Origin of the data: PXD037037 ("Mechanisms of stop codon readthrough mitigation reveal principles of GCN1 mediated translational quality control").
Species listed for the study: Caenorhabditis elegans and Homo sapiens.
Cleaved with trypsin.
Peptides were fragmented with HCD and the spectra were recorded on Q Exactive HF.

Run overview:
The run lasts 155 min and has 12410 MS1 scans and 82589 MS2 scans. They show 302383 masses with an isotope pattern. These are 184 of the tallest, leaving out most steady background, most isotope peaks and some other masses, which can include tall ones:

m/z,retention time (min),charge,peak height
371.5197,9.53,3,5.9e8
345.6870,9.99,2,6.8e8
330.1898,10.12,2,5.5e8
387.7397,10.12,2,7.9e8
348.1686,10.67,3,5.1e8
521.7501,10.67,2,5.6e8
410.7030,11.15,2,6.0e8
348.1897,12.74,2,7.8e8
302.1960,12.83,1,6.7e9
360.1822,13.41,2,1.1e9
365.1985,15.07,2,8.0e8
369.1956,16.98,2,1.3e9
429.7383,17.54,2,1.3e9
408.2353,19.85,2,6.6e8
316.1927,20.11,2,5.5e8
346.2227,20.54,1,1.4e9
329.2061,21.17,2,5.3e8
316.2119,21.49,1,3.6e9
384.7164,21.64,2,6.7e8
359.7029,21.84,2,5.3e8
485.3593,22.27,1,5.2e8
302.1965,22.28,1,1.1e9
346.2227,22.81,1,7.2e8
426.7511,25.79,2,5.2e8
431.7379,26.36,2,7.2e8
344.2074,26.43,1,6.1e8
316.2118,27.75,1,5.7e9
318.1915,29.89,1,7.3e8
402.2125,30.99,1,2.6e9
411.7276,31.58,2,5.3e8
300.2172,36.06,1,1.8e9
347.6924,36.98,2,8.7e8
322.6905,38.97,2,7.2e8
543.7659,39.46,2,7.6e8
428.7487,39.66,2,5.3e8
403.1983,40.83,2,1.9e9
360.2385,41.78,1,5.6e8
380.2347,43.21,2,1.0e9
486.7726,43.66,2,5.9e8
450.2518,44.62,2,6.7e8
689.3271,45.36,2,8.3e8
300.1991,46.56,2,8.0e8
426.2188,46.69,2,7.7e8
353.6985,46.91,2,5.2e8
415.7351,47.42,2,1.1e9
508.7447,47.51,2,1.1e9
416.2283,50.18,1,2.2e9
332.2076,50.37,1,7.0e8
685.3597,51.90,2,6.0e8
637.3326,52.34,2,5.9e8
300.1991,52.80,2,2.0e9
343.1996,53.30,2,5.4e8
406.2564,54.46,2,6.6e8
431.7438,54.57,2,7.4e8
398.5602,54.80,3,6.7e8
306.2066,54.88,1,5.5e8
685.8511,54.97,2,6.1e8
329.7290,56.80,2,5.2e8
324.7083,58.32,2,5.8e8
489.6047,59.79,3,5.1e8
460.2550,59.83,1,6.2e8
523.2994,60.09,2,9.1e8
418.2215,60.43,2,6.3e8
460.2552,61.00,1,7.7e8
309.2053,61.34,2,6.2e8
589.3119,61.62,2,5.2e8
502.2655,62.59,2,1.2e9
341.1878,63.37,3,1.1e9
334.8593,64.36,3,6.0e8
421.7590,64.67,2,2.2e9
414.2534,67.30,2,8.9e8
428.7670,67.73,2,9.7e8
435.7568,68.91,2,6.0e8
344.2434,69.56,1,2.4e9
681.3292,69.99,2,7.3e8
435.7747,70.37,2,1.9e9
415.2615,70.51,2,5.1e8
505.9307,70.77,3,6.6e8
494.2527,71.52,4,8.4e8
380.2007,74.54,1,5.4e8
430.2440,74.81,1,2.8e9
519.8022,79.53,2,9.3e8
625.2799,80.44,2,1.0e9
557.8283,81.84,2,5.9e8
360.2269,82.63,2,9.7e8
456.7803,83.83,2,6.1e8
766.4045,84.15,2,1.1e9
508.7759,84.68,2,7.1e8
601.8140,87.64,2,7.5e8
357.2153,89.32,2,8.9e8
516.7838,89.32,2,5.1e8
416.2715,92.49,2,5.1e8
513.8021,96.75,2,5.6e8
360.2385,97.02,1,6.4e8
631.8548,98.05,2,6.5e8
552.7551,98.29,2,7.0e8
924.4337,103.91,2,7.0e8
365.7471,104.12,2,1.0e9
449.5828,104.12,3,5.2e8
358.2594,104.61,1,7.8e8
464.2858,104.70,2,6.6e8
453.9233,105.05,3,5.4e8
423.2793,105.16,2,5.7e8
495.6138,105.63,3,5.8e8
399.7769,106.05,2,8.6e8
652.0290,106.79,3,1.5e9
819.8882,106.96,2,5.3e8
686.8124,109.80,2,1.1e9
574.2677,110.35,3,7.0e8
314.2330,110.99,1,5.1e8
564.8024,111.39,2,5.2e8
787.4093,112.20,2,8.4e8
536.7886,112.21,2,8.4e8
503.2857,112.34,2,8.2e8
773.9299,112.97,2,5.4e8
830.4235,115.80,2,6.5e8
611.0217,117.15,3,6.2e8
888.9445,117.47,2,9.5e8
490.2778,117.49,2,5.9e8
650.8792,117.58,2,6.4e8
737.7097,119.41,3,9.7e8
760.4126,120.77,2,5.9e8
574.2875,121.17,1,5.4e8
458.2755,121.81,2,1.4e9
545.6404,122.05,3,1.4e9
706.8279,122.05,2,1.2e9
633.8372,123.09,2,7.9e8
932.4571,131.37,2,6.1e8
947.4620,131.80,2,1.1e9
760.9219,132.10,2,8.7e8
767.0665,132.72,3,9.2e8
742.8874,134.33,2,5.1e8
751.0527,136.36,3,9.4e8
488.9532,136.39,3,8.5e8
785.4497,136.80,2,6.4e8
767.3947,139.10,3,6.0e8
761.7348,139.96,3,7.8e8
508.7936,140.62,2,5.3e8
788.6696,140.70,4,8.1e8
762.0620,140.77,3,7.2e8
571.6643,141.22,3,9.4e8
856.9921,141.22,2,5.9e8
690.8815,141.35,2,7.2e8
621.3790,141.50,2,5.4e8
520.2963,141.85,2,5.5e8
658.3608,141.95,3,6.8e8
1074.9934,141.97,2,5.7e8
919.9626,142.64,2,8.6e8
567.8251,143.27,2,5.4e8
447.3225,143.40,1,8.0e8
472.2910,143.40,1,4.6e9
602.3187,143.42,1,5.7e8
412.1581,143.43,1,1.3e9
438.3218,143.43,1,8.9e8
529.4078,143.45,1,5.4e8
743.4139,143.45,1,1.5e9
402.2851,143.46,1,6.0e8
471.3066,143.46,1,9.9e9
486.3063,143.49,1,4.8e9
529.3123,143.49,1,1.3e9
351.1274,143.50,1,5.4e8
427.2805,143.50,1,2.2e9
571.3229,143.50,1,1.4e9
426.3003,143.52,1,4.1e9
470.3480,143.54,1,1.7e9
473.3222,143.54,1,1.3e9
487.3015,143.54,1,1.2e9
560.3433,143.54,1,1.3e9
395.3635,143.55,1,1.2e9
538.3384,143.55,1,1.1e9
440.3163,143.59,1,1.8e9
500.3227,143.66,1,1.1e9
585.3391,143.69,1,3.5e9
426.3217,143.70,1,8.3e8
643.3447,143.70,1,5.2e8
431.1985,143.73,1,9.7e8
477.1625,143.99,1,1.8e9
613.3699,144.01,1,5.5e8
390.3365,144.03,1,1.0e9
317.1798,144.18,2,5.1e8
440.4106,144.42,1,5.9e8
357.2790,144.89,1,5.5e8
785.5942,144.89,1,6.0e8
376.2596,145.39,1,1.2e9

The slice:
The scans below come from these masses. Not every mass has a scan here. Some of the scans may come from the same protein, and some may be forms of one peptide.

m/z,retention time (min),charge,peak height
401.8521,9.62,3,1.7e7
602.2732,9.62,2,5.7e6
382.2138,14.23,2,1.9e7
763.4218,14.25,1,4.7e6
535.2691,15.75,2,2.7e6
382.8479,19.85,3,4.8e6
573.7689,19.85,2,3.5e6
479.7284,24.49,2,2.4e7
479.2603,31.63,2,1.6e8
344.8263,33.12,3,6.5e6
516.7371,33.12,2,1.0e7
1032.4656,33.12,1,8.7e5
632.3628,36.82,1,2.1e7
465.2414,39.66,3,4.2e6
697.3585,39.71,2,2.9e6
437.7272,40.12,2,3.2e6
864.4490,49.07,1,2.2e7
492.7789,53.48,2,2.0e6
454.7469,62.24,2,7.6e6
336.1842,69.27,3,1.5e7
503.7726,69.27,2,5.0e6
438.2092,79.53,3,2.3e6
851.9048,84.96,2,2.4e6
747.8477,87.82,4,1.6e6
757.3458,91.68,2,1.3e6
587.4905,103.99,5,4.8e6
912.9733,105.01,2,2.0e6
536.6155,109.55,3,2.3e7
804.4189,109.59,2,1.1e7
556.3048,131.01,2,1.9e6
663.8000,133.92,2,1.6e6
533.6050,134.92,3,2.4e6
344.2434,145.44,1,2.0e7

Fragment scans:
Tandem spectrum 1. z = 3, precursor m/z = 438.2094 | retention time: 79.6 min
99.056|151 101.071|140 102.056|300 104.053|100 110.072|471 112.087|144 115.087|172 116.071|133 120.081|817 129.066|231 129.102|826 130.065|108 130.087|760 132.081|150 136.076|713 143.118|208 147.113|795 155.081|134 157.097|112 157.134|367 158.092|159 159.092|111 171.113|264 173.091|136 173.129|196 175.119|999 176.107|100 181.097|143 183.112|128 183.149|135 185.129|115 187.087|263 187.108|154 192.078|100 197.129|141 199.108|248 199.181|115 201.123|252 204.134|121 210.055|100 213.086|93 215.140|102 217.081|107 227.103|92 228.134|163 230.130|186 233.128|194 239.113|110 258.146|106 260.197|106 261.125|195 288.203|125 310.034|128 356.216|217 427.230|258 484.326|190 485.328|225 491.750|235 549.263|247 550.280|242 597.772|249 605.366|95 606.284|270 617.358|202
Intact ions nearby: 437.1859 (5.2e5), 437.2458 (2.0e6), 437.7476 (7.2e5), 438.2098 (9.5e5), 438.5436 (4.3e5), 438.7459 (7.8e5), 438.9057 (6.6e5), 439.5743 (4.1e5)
Fragment ions:
175.119 y1
550.280 y4
427.230 y6 2+
491.750 y7 2+
549.263 y8 2+
606.284 y9 2+
158.092 y1-NH3
597.772 y9-NH3 2+
102.056 imm. E
104.053 imm. M
112.087 imm. R-NH3
120.081 imm. F
What it could be:
1. TNDEFRPFMR (99%)

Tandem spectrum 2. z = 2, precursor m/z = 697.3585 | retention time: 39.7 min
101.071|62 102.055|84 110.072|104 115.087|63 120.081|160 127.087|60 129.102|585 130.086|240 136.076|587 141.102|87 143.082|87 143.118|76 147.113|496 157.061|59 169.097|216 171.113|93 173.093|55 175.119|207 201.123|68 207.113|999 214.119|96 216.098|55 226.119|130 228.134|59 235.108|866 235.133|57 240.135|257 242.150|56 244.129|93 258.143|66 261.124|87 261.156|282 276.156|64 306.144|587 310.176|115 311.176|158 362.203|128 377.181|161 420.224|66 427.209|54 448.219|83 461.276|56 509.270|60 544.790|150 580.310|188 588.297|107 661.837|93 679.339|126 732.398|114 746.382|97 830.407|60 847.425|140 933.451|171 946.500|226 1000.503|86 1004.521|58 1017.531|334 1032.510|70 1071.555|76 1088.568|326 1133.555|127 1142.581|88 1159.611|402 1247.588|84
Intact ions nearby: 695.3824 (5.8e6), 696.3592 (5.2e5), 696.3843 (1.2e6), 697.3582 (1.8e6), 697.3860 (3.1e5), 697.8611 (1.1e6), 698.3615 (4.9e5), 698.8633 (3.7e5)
Fragment ions:
147.113 y1
261.156 y2
362.203 y3
461.276 y4
732.398 y6
847.425 y7
946.500 y8
1017.531 y9
509.270 y9 2+
1088.568 y10
544.790 y10 2+
1159.611 y11
580.310 y11 2+
661.837 y12 2+
235.108 b2
306.144 b3
377.181 b4
448.219 b5
933.451 b9
1032.510 b10
1133.555 b11
1247.588 b12
129.102 y1-H2O
130.086 y1-NH3
244.129 y2-NH3
830.407 y7-NH3
1000.503 y9-NH3
1142.581 y11-NH3
207.113 a2
420.224 a5
1004.521 a10
115.087 internal AA-CO
143.082 internal AA
143.118 internal AV-CO
171.113 internal AV
201.123 internal VT
214.119 internal AAA
216.098 internal TN
242.150 internal AAV
136.076 imm. Y
What it could be:
1. AYAAAVDRDVTNK (99%)

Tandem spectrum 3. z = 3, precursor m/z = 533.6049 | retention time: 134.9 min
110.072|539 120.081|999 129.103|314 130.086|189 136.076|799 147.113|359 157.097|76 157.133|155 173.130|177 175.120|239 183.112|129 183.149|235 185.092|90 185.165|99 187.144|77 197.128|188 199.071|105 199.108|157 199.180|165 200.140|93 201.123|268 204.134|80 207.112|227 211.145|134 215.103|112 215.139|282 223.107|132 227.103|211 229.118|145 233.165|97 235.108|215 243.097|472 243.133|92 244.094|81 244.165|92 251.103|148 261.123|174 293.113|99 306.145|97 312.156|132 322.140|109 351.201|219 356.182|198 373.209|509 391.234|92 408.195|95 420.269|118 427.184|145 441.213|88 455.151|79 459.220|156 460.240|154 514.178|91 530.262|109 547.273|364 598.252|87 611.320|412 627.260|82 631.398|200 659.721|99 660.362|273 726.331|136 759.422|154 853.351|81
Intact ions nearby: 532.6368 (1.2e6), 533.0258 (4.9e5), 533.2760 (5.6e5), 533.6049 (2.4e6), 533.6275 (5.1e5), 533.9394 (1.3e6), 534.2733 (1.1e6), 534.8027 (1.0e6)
Fragment ions:
147.113 y1
373.209 y3
460.240 y4
547.273 y5
660.362 y6
759.422 y7
243.133 b2
129.103 y1-H2O
130.086 y1-NH3
356.182 y3-NH3
312.156 b3-H2O
459.220 b4-H2O
530.262 b5-H2O
215.139 a2
306.145 internal SFA
120.081 imm. F
136.076 imm. Y
What it could be:
1. EISFAYEVLSSPEK (99%)

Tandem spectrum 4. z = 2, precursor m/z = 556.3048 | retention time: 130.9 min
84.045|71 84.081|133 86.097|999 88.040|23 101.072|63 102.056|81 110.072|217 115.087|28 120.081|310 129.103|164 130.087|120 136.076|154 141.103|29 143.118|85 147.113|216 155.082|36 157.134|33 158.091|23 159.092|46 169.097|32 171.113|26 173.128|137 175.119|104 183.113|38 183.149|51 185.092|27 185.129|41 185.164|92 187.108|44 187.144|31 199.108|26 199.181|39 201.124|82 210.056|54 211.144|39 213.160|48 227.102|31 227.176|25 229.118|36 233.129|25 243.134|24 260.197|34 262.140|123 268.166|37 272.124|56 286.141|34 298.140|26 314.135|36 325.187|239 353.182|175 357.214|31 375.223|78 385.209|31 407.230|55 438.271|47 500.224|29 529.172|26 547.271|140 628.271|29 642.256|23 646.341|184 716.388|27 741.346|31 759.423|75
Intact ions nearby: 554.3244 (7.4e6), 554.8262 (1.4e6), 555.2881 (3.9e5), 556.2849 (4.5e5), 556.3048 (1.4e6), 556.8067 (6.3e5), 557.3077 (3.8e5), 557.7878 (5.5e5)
Fragment ions:
147.113 y1
262.140 y2
375.223 y3
547.271 y5
646.341 y6
759.423 y7
353.182 b4
129.103 y1-H2O
130.087 y1-NH3
357.214 y3-H2O
84.045 a1
155.082 a2
325.187 a4
143.118 internal GL-CO
171.113 internal GL
185.164 internal IV-CO
199.181 internal LI-CO
201.124 internal DI-CO
213.160 internal IV
227.176 internal LI
229.118 internal DI
272.124 internal VGD
286.141 internal GDI
385.209 internal IVGD
84.081 imm. K-NH3
86.097 imm. L/I
88.040 imm. D
101.072 imm. Q
What it could be:
1. (pyro)-QAGLIVGDIDK (99%)

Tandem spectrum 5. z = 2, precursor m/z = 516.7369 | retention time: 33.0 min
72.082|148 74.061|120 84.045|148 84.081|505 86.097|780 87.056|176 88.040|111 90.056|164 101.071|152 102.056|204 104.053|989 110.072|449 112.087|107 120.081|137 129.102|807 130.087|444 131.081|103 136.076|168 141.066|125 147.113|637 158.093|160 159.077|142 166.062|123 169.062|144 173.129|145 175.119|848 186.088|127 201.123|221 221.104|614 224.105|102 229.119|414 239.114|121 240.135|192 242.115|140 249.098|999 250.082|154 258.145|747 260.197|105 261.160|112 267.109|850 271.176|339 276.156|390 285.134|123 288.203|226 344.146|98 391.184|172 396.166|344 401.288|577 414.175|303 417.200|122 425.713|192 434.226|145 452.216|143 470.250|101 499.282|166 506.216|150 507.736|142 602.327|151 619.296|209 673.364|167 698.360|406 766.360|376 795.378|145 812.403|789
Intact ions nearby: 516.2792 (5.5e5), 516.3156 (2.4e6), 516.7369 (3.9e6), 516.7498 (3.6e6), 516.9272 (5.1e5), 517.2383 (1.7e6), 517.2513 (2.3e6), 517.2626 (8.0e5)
Fragment ions:
147.113 y1
276.156 y2
391.184 y3
506.216 y4
619.296 y5
766.360 y6
452.216 y7 2+
267.109 b2
414.175 b3
129.102 y1-H2O
130.087 y1-NH3
258.145 y2-H2O
249.098 b2-H2O
396.166 b3-H2O
102.056 a1
239.114 a2
507.736 precursor-H2O 2+
201.123 internal LD-CO
229.119 internal LD
261.160 internal FL
285.134 internal HF
344.146 internal LDD
84.045 imm. E-H2O
84.081 imm. K-NH3
86.097 imm. L/I
88.040 imm. D
110.072 imm. H
120.081 imm. F
What it could be:
1. EHFLDDEK (99%)

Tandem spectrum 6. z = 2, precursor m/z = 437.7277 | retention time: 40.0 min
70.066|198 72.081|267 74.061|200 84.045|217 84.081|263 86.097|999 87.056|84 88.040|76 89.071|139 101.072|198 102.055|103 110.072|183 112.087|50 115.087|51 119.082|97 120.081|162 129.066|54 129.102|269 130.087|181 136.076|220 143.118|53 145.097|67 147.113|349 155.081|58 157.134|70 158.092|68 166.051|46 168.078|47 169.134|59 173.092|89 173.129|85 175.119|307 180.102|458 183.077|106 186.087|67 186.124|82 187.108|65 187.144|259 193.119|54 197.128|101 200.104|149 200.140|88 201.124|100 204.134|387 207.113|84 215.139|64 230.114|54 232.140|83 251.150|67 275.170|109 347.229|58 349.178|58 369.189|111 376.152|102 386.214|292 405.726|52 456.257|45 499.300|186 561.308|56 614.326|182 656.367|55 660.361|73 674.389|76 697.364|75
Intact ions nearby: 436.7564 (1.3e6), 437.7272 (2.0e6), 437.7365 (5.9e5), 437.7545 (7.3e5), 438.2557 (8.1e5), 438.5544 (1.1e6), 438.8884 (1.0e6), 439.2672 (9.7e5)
Fragment ions:
175.119 y1
386.214 y3
499.300 y4
614.326 y5
376.152 b3
158.092 y1-NH3
369.189 y3-NH3
697.364 y6-CH4SO
197.128 b2-CH4SO
405.726 precursor-CH4SO 2+
70.066 imm. P
86.097 imm. L/I
87.056 imm. N
88.040 imm. D
112.087 imm. R-NH3
What it could be:
1. LM(ox)DIPNR (98%)

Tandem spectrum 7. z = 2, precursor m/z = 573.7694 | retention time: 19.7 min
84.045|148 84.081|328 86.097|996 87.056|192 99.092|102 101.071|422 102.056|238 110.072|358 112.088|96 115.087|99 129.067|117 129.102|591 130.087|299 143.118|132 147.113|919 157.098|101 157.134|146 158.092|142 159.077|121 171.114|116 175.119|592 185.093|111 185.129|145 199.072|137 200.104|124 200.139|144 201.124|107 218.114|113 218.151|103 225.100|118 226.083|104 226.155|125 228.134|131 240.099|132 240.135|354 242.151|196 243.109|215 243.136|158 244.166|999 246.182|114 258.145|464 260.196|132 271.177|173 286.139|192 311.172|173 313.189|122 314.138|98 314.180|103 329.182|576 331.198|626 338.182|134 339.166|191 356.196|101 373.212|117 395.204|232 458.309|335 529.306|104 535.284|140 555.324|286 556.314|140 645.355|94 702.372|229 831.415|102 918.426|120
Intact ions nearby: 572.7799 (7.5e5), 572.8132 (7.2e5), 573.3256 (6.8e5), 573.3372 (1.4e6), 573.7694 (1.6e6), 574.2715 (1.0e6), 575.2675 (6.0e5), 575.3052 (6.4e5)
Fragment ions:
175.119 y1
338.182 y2
395.204 y3
645.355 y5
702.372 y6
831.415 y7
918.426 y8
158.092 y1-NH3
87.056 a2
84.045 imm. E-H2O
86.097 imm. L/I
102.056 imm. E
110.072 imm. H
112.088 imm. R-NH3
What it could be:
1. GGNSEGHLGYR (99%)

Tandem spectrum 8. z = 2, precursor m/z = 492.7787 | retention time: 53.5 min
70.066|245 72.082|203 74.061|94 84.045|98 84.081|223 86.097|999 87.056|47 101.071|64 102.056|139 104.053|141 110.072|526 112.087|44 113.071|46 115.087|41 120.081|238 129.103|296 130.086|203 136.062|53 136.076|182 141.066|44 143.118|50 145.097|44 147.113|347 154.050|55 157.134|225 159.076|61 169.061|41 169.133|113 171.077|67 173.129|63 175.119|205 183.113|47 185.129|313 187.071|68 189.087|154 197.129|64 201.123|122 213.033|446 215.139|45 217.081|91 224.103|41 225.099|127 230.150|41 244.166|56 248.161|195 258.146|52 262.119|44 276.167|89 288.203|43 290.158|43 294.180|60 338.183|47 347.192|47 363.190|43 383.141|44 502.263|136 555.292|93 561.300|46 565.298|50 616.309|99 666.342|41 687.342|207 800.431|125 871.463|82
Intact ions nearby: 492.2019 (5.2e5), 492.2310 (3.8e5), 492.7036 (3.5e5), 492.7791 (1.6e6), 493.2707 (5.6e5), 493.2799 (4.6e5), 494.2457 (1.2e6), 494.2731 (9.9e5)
Fragment ions:
175.119 y1
276.167 y2
502.263 y4
616.309 y5
687.342 y6
800.431 y7
871.463 y8
185.129 b2
157.134 a2
70.066 imm. P
74.061 imm. T
84.045 imm. E-H2O
86.097 imm. L/I
87.056 imm. N
102.056 imm. E
112.087 imm. R-NH3
What it could be:
1. IAIANPETR (99%)

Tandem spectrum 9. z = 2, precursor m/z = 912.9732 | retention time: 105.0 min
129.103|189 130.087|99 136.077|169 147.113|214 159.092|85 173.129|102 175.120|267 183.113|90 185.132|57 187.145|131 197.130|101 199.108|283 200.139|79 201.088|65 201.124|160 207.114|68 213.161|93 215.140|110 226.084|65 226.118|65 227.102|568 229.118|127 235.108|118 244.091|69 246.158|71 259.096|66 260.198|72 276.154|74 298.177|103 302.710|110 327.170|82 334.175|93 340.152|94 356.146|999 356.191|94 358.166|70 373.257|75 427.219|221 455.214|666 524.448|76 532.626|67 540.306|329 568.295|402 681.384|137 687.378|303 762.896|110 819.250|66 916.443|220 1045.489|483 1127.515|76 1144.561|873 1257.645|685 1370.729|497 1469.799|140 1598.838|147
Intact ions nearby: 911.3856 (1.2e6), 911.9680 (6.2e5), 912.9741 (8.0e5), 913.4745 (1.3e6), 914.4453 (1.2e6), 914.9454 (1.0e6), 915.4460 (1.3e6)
Fragment ions:
175.120 y1
373.257 y3
687.378 y6
916.443 y8
1045.489 y9
1144.561 y10
1257.645 y11
1370.729 y12
1469.799 y13
1598.838 y14
227.102 b2
356.146 b3
455.214 b4
568.295 b5
681.384 b6
199.108 a2
427.219 a4
540.306 a5
201.124 internal EV-CO
213.161 internal VL
226.084 internal EN-H2O
229.118 internal EV
244.091 internal EN
What it could be:
1. PEEVLIVENDQGEVVR (99%)

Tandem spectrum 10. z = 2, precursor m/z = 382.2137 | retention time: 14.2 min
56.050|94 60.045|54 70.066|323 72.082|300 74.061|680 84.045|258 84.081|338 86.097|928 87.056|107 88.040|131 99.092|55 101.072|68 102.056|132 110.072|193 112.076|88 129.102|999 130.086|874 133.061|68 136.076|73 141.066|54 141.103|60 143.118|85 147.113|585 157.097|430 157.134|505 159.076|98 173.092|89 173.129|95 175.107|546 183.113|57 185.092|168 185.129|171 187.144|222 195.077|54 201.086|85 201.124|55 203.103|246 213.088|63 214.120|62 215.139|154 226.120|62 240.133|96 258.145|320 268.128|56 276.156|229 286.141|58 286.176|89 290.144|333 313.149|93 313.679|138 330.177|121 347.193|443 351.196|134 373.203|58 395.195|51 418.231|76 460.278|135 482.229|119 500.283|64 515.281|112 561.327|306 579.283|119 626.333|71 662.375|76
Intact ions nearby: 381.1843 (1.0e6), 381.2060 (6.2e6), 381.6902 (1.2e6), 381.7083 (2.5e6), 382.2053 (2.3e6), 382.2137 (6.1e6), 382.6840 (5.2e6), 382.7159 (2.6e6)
Fragment ions:
147.113 y1
276.156 y2
347.193 y3
460.278 y4
561.327 y5
662.375 y6
203.103 b2
129.102 y1-H2O
130.086 y1-NH3
258.145 y2-H2O
185.092 b2-H2O
286.141 b3-H2O
74.061 a1
175.107 a2
157.134 internal IA-CO
173.092 internal AE-CO
185.129 internal IA
187.144 internal TI-CO
201.086 internal AE
215.139 internal TI
286.176 internal TIA
84.045 imm. E-H2O
84.081 imm. K-NH3
86.097 imm. L/I
102.056 imm. E
What it could be:
1. TTTIAEK (98%)

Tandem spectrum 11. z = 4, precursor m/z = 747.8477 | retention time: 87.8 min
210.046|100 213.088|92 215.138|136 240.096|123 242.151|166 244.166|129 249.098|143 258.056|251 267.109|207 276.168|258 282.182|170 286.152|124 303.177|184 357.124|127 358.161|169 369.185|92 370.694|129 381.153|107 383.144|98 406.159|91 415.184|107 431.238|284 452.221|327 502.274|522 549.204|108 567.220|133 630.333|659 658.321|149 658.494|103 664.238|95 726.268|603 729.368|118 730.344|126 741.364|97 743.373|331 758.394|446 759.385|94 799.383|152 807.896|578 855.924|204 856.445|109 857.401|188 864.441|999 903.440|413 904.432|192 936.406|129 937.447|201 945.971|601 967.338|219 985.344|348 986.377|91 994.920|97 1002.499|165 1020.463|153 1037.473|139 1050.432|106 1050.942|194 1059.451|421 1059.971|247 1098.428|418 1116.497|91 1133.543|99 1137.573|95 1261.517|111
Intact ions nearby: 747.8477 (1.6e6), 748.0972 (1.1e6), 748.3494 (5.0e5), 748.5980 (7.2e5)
Fragment ions:
303.177 y2
431.238 y3
502.274 y4
630.333 y5
758.394 y6
743.373 y12 2+
807.896 y13 2+
864.441 y14 2+
945.971 y15 2+
1002.499 y16 2+
267.109 b2
381.153 b3
567.220 b5
985.344 b9
1098.428 b10
1261.517 b11
994.920 b17 2+
1059.451 b18 2+
286.152 y2-NH3
741.364 y6-NH3
799.383 y13-NH3 2+
855.924 y14-NH3 2+
937.447 y15-NH3 2+
249.098 b2-H2O
549.204 b5-H2O
664.238 b6-H2O
383.144 b7-H2O 2+
967.338 b9-H2O
1050.432 b18-H2O 2+
1050.942 b18-NH3 2+
242.151 internal IQ
What it could be:
1. EHNGEDTSDLYLEEREAEIQQAQQR (99%)

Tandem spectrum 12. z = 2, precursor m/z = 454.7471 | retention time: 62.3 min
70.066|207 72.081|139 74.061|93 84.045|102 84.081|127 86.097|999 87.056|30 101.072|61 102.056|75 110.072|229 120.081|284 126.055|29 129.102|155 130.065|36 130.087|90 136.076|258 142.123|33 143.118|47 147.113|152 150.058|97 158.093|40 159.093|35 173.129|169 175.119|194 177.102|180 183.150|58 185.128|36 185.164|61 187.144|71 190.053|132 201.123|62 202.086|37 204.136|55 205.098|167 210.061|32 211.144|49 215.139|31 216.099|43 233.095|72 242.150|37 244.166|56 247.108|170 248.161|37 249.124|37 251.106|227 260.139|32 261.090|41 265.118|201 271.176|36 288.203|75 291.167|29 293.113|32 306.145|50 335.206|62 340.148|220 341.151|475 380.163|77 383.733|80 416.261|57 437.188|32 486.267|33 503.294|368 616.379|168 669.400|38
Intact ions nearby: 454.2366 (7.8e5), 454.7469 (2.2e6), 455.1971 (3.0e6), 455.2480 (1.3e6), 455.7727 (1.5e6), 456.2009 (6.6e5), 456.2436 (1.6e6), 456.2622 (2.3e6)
Fragment ions:
175.119 y1
288.203 y2
416.261 y3
503.294 y4
616.379 y5
293.113 b2
158.093 y1-NH3
271.176 y2-NH3
486.267 y4-NH3
102.056 a1
265.118 a2
84.045 imm. E-H2O
86.097 imm. L/I
101.072 imm. Q
136.076 imm. Y
What it could be:
1. EYLSQLR (98%)

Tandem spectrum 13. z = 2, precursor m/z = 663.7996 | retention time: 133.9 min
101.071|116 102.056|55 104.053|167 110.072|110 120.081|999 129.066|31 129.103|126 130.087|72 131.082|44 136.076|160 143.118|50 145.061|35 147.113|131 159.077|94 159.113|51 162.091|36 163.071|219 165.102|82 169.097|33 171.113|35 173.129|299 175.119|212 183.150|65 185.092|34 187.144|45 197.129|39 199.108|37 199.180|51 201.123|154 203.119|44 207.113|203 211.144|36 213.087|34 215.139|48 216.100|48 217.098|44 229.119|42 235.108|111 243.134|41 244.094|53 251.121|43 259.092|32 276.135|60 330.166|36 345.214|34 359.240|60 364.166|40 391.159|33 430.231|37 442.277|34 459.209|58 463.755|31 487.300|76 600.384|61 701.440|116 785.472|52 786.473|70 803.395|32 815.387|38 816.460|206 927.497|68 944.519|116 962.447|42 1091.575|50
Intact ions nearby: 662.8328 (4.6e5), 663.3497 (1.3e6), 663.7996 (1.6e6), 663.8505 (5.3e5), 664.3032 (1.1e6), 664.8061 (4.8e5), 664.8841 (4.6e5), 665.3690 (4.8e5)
Fragment ions:
163.071 y2
201.123 b2
330.166 b3
459.209 b4
962.447 b8
145.061 y2-H2O
216.100 y3-H2O
173.129 a2
391.159 internal ENF
102.056 imm. E
104.053 imm. M
120.081 imm. F
What it could be:
1. TVEEIENFMASG (85%)

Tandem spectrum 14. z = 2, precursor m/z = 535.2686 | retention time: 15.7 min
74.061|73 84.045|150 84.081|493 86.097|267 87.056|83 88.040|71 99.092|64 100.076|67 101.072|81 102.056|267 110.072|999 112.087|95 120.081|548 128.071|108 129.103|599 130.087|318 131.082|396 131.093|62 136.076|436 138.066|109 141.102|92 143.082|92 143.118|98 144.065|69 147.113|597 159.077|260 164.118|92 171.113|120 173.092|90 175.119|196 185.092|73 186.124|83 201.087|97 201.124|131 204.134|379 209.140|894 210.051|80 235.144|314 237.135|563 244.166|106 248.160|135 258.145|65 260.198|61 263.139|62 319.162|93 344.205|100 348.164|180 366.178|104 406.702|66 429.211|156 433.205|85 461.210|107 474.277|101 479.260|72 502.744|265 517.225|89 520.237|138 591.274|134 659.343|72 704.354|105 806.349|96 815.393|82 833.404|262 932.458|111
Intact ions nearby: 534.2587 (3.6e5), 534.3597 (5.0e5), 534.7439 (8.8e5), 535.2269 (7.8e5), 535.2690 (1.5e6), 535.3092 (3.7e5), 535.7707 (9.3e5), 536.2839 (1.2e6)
Fragment ions:
147.113 y1
204.134 y2
319.162 y3
433.205 y4
520.237 y5
591.274 y6
704.354 y7
833.404 y8
237.135 b2
366.178 b3
479.260 b4
129.103 y1-H2O
130.087 y1-NH3
186.124 y2-H2O
815.393 y8-H2O
348.164 b3-H2O
209.140 a2
131.082 internal AS-CO
159.077 internal AS
84.045 imm. E-H2O
84.081 imm. K-NH3
86.097 imm. L/I
87.056 imm. N
88.040 imm. D
102.056 imm. E
110.072 imm. H
What it could be:
1. HVEIASNDGK (99%)

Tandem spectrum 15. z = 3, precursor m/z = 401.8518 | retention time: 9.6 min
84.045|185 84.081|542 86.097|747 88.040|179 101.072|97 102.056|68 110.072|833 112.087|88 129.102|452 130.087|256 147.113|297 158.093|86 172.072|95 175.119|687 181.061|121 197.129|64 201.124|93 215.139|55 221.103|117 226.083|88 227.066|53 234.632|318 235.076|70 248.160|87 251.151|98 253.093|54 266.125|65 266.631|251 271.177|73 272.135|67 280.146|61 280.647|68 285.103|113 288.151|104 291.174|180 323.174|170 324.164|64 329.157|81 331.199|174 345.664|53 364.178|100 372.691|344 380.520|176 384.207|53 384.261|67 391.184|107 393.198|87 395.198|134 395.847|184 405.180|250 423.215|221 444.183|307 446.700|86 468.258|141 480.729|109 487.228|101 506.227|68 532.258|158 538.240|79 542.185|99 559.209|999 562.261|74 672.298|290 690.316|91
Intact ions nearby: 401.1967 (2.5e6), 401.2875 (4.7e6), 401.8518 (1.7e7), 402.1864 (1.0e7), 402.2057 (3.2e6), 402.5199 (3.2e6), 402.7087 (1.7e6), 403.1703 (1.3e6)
Fragment ions:
147.113 y1
248.160 y2
395.198 y3
532.258 y4
266.631 y4 2+
323.174 y5 2+
272.135 b2
329.157 b3
444.183 b4
559.209 b5
672.298 b6
405.180 b7 2+
129.102 y1-H2O
130.087 y1-NH3
331.199 y3-CH4SO
468.258 y4-CH4SO
234.632 y4-CH4SO 2+
291.174 y5-CH4SO 2+
542.185 b5-NH3
380.520 precursor-CH4SO 3+
395.847 precursor-H2O 3+
251.151 internal LH
285.103 internal HM(ox)
84.081 imm. K-NH3
86.097 imm. L/I
88.040 imm. D
110.072 imm. H
112.087 imm. R-NH3
What it could be:
1. RDGDDLHM(ox)TK (99%)

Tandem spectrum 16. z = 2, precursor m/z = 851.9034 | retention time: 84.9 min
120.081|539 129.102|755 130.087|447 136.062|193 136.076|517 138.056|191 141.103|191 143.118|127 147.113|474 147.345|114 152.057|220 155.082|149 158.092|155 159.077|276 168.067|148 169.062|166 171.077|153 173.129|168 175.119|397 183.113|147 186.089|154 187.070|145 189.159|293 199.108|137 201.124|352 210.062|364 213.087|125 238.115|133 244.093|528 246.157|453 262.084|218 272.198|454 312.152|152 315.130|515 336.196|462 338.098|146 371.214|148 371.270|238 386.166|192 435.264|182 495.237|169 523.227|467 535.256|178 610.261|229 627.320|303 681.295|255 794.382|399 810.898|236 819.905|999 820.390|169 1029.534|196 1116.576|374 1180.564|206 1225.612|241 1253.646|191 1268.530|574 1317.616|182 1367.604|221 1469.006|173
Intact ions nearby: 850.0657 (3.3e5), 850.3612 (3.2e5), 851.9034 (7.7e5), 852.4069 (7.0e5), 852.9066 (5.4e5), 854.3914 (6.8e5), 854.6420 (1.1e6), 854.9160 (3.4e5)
Fragment ions: nothing assigned
What it could be: no confident match

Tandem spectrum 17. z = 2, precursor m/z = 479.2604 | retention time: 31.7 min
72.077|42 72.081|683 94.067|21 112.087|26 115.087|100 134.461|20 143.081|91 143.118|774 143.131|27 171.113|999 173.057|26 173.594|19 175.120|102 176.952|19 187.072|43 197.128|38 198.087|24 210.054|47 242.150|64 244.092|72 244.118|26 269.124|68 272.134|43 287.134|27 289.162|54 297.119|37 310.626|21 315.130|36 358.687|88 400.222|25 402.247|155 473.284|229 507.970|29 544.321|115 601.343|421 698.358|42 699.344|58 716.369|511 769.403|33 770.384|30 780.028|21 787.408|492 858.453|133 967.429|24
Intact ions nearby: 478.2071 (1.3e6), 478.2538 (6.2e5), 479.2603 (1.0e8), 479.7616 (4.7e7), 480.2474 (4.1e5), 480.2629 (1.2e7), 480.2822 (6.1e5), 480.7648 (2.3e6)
Fragment ions: nothing assigned
What it could be: no reliable match

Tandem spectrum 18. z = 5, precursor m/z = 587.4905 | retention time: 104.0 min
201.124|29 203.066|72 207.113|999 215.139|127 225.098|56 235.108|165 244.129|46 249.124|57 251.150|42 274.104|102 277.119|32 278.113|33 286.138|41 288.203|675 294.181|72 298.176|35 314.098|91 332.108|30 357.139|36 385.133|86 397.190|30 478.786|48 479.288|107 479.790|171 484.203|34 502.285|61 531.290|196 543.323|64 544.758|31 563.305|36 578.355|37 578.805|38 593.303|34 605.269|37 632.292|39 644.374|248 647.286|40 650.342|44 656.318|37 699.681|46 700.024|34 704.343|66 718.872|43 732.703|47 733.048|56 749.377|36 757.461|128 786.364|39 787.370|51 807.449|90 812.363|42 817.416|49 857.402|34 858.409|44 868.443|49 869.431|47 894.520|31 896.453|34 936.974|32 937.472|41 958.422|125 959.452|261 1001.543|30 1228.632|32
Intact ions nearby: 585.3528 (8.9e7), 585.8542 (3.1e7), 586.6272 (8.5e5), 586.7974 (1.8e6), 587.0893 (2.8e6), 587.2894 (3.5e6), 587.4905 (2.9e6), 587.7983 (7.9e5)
Fragment ions:
288.203 y2
531.290 y5
644.374 y6
757.461 y7
894.520 y8
1228.632 y11
650.342 y12 2+
718.872 y13 2+
868.443 y16 2+
936.974 y17 2+
699.681 y19 3+
732.703 y20 3+
235.108 b2
207.113 a2
203.066 internal SD
225.098 internal SH
249.124 internal FE-CO
251.150 internal LH
274.104 internal SDA
277.119 internal FE
278.113 internal NY
286.138 internal DAV
314.098 internal ESD-H2O
332.108 internal ESD
937.472 y17 2+ 13C
What it could be:
1. SFESDAVVSHHADLHAGNYHLIGADLR selected as M+2 (99%)

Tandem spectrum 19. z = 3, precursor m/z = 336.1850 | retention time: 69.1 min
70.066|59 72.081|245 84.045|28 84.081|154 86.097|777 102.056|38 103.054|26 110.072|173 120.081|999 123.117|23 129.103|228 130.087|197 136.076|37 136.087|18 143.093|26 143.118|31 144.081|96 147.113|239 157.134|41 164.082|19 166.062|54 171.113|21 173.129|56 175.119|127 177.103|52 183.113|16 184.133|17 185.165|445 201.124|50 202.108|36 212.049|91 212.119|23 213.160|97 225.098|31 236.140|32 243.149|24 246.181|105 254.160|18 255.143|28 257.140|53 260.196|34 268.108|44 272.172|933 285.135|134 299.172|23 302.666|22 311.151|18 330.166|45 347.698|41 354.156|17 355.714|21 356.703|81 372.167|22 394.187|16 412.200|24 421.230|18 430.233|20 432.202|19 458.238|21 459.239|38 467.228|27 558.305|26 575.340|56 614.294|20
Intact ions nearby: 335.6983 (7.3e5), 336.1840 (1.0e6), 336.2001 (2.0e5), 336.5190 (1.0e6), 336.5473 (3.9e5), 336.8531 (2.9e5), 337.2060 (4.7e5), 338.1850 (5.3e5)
Fragment ions:
147.113 y1
246.181 y2
575.340 y5
356.703 y6 2+
432.202 b3
129.103 y1-H2O
130.087 y1-NH3
347.698 y6-H2O 2+
421.230 y7-H2O 2+
173.129 internal SL-CO
183.113 internal SL-H2O
201.124 internal SL
225.098 internal HS
257.140 internal FH-CO
285.135 internal FH
330.166 internal SLE
354.156 internal FHS-H2O
372.167 internal FHS
467.228 internal HSLE
72.081 imm. V
84.045 imm. E-H2O
84.081 imm. K-NH3
86.097 imm. L/I
102.056 imm. E
110.072 imm. H
120.081 imm. F
What it could be:
1. FFHSLEVK (98%)

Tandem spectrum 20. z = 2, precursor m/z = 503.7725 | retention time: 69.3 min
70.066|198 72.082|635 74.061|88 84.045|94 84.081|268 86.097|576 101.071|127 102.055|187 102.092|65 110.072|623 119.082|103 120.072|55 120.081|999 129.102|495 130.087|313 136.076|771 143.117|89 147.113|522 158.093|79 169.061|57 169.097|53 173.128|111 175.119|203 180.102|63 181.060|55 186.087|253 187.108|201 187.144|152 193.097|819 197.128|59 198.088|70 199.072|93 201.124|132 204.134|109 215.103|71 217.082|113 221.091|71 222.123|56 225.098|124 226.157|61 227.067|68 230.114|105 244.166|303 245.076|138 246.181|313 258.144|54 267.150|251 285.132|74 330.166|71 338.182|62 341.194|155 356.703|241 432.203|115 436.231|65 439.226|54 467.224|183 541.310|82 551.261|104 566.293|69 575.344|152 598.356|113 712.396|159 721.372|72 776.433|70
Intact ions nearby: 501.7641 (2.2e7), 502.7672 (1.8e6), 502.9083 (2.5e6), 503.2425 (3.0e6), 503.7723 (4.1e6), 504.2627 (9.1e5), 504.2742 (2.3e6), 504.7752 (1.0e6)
The same neutral mass as scan 19, in a different charge state and at about the same time. The peaks in common include that scan's b3, y1, y2, y5 and y6 2+.
Fragment ions:
147.113 y1
246.181 y2
575.344 y5
712.396 y6
356.703 y6 2+
432.203 b3
129.102 y1-H2O
130.087 y1-NH3
267.150 a2
330.166 internal SLE
338.182 internal HSL
467.224 internal HSLE
72.082 imm. V
84.045 imm. E-H2O
84.081 imm. K-NH3
86.097 imm. L/I
102.055 imm. E
110.072 imm. H
120.081 imm. F
What it could be:
1. FFHSLEVK (90%)

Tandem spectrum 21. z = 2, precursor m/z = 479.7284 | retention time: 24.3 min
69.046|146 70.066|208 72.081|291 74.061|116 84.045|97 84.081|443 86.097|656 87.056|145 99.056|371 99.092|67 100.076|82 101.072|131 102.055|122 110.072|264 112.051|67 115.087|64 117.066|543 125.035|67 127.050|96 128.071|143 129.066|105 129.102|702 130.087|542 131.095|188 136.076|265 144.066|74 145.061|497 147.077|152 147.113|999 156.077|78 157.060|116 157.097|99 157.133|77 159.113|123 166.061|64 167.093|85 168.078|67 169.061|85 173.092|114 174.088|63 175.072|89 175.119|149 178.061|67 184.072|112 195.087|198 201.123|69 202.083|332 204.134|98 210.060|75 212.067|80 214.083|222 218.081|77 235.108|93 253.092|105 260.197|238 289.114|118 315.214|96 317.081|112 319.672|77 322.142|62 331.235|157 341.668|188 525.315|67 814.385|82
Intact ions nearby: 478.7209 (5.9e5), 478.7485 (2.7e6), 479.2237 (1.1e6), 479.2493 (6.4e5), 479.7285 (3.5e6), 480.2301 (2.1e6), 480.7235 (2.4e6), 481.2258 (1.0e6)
Fragment ions: nothing assigned
What it could be: not identified

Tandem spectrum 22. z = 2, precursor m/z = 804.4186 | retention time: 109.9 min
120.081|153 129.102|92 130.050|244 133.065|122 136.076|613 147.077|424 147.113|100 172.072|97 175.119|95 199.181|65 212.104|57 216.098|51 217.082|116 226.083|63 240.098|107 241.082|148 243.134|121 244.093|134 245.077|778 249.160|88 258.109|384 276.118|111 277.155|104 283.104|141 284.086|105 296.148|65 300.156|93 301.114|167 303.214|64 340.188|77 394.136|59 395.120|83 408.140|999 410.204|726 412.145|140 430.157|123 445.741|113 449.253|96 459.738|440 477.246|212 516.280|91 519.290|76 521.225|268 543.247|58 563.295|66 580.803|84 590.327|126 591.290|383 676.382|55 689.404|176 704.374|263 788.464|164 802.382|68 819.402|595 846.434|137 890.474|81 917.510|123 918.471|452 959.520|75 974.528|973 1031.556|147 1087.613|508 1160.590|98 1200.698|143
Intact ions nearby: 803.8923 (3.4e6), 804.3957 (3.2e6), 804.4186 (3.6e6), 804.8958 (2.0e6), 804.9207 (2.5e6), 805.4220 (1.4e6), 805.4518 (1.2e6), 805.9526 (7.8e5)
Fragment ions:
147.113 y1
303.214 y2
519.290 y4
590.327 y5
788.464 y7
917.510 y8
974.528 y9
1087.613 y10
1200.698 y11
245.077 b2
408.140 b3
521.225 b4
129.102 y1-H2O
217.082 a2
300.156 internal IGE
136.076 imm. Y
What it could be:
1. DEYLIGEVVASERK (99%)

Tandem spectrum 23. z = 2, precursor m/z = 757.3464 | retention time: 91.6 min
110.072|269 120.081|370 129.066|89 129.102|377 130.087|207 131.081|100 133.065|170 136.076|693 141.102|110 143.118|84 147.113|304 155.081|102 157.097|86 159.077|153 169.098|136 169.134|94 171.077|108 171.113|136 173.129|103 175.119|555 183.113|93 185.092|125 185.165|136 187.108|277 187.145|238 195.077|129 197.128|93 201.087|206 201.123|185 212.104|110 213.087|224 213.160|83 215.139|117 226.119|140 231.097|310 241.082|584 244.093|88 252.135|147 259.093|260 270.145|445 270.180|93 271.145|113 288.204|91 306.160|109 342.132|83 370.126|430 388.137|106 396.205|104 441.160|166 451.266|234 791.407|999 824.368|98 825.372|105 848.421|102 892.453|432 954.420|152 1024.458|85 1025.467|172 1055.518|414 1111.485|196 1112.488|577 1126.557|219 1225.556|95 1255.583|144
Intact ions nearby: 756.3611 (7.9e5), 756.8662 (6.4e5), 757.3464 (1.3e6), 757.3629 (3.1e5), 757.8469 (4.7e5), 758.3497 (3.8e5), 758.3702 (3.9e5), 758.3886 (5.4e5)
Fragment ions:
175.119 y1
288.204 y2
451.266 y3
791.407 y6
396.205 y6 2+
892.453 y7
1055.518 y8
1126.557 y9
1255.583 y10
259.093 b2
388.137 b3
241.082 b2-H2O
370.126 b3-H2O
441.160 b4-H2O
231.097 a2
201.087 internal EA
226.119 internal PQ
244.093 internal QD
136.076 imm. Y
What it could be:
1. EEEAYTPQDYLR (99%)

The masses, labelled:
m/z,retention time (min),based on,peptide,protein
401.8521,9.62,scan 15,RDGDDLHM(ox)TK,dnj-19
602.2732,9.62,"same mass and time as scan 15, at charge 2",RDGDDLHM(ox)TK,dnj-19
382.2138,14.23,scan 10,TTTIAEK,Xaa-Pro dipeptidase (O44995)
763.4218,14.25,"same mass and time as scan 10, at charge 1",TTTIAEK,Xaa-Pro dipeptidase (O44995)
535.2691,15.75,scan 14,HVEIASNDGK,elpc-1
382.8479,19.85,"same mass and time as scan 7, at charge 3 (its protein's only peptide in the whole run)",GGNSEGHLGYR,flp-28 (rests on one peptide)
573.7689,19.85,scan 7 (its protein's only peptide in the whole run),GGNSEGHLGYR,flp-28 (rests on one peptide)
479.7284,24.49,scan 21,unknown,-
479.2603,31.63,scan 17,unknown,-
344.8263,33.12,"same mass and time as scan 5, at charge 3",EHFLDDEK,dnj-19
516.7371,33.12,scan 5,EHFLDDEK,dnj-19
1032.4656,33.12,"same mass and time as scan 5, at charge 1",EHFLDDEK,dnj-19
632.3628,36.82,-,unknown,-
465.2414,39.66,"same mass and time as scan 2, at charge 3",AYAAAVDRDVTNK,Fungal lipase-type domain-containing protein (H2KZV5)
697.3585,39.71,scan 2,AYAAAVDRDVTNK,Fungal lipase-type domain-containing protein (H2KZV5)
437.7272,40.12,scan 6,LM(ox)DIPNR,xpo-1
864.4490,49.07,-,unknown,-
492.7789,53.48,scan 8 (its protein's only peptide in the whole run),IAIANPETR,dip-2 (rests on one peptide)
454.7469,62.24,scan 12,EYLSQLR,xpo-1
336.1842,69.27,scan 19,FFHSLEVK,rer-1
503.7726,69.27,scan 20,FFHSLEVK,rer-1
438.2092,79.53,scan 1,TNDEFRPFMR,rer-1
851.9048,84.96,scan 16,unknown,-
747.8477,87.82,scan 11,EHNGEDTSDLYLEEREAEIQQAQQR,xpo-1
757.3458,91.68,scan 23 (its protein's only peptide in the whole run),EEEAYTPQDYLR,ptpn-22 (rests on one peptide)
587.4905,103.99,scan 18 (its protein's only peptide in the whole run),SFESDAVVSHHADLHAGNYHLIGADLR selected as M+2,lcmt-1 (rests on one peptide)
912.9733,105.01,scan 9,PEEVLIVENDQGEVVR,xpo-1
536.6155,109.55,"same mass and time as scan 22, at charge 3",DEYLIGEVVASERK,cytb-5.1
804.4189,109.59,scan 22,DEYLIGEVVASERK,cytb-5.1
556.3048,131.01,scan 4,(pyro)-QAGLIVGDIDK,Xaa-Pro dipeptidase (O44995)
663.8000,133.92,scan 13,TVEEIENFMASG,Xaa-Pro dipeptidase (O44995)
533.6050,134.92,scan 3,EISFAYEVLSSPEK,dnj-19
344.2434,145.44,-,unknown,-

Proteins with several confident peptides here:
- Scans 1, 19 and 20: 2 peptides of Protein RER1 homolog (rer-1, P52879). These scans cover residues 15-22 and 100-109 of its 191 residues.
- Scans 3, 5 and 15: 3 peptides of DNaJ domain (Prokaryotic heat shock protein) (dnj-19, O16303). These scans cover residues 54-67, 289-298 and 367-374 of its 439 residues.
- Scans 4, 10 and 13: 3 peptides of Xaa-Pro dipeptidase (CELE_K12C11.1, O44995). These scans cover residues 126-132, 340-350 and 469-480 of its 498 residues.
- Scans 6, 9, 11 and 12: 4 peptides of Importin N-terminal domain-containing protein (xpo-1, Q23089). These scans cover residues 421-427, 437-452, 667-673 and 1037-1061 of its 1080 residues.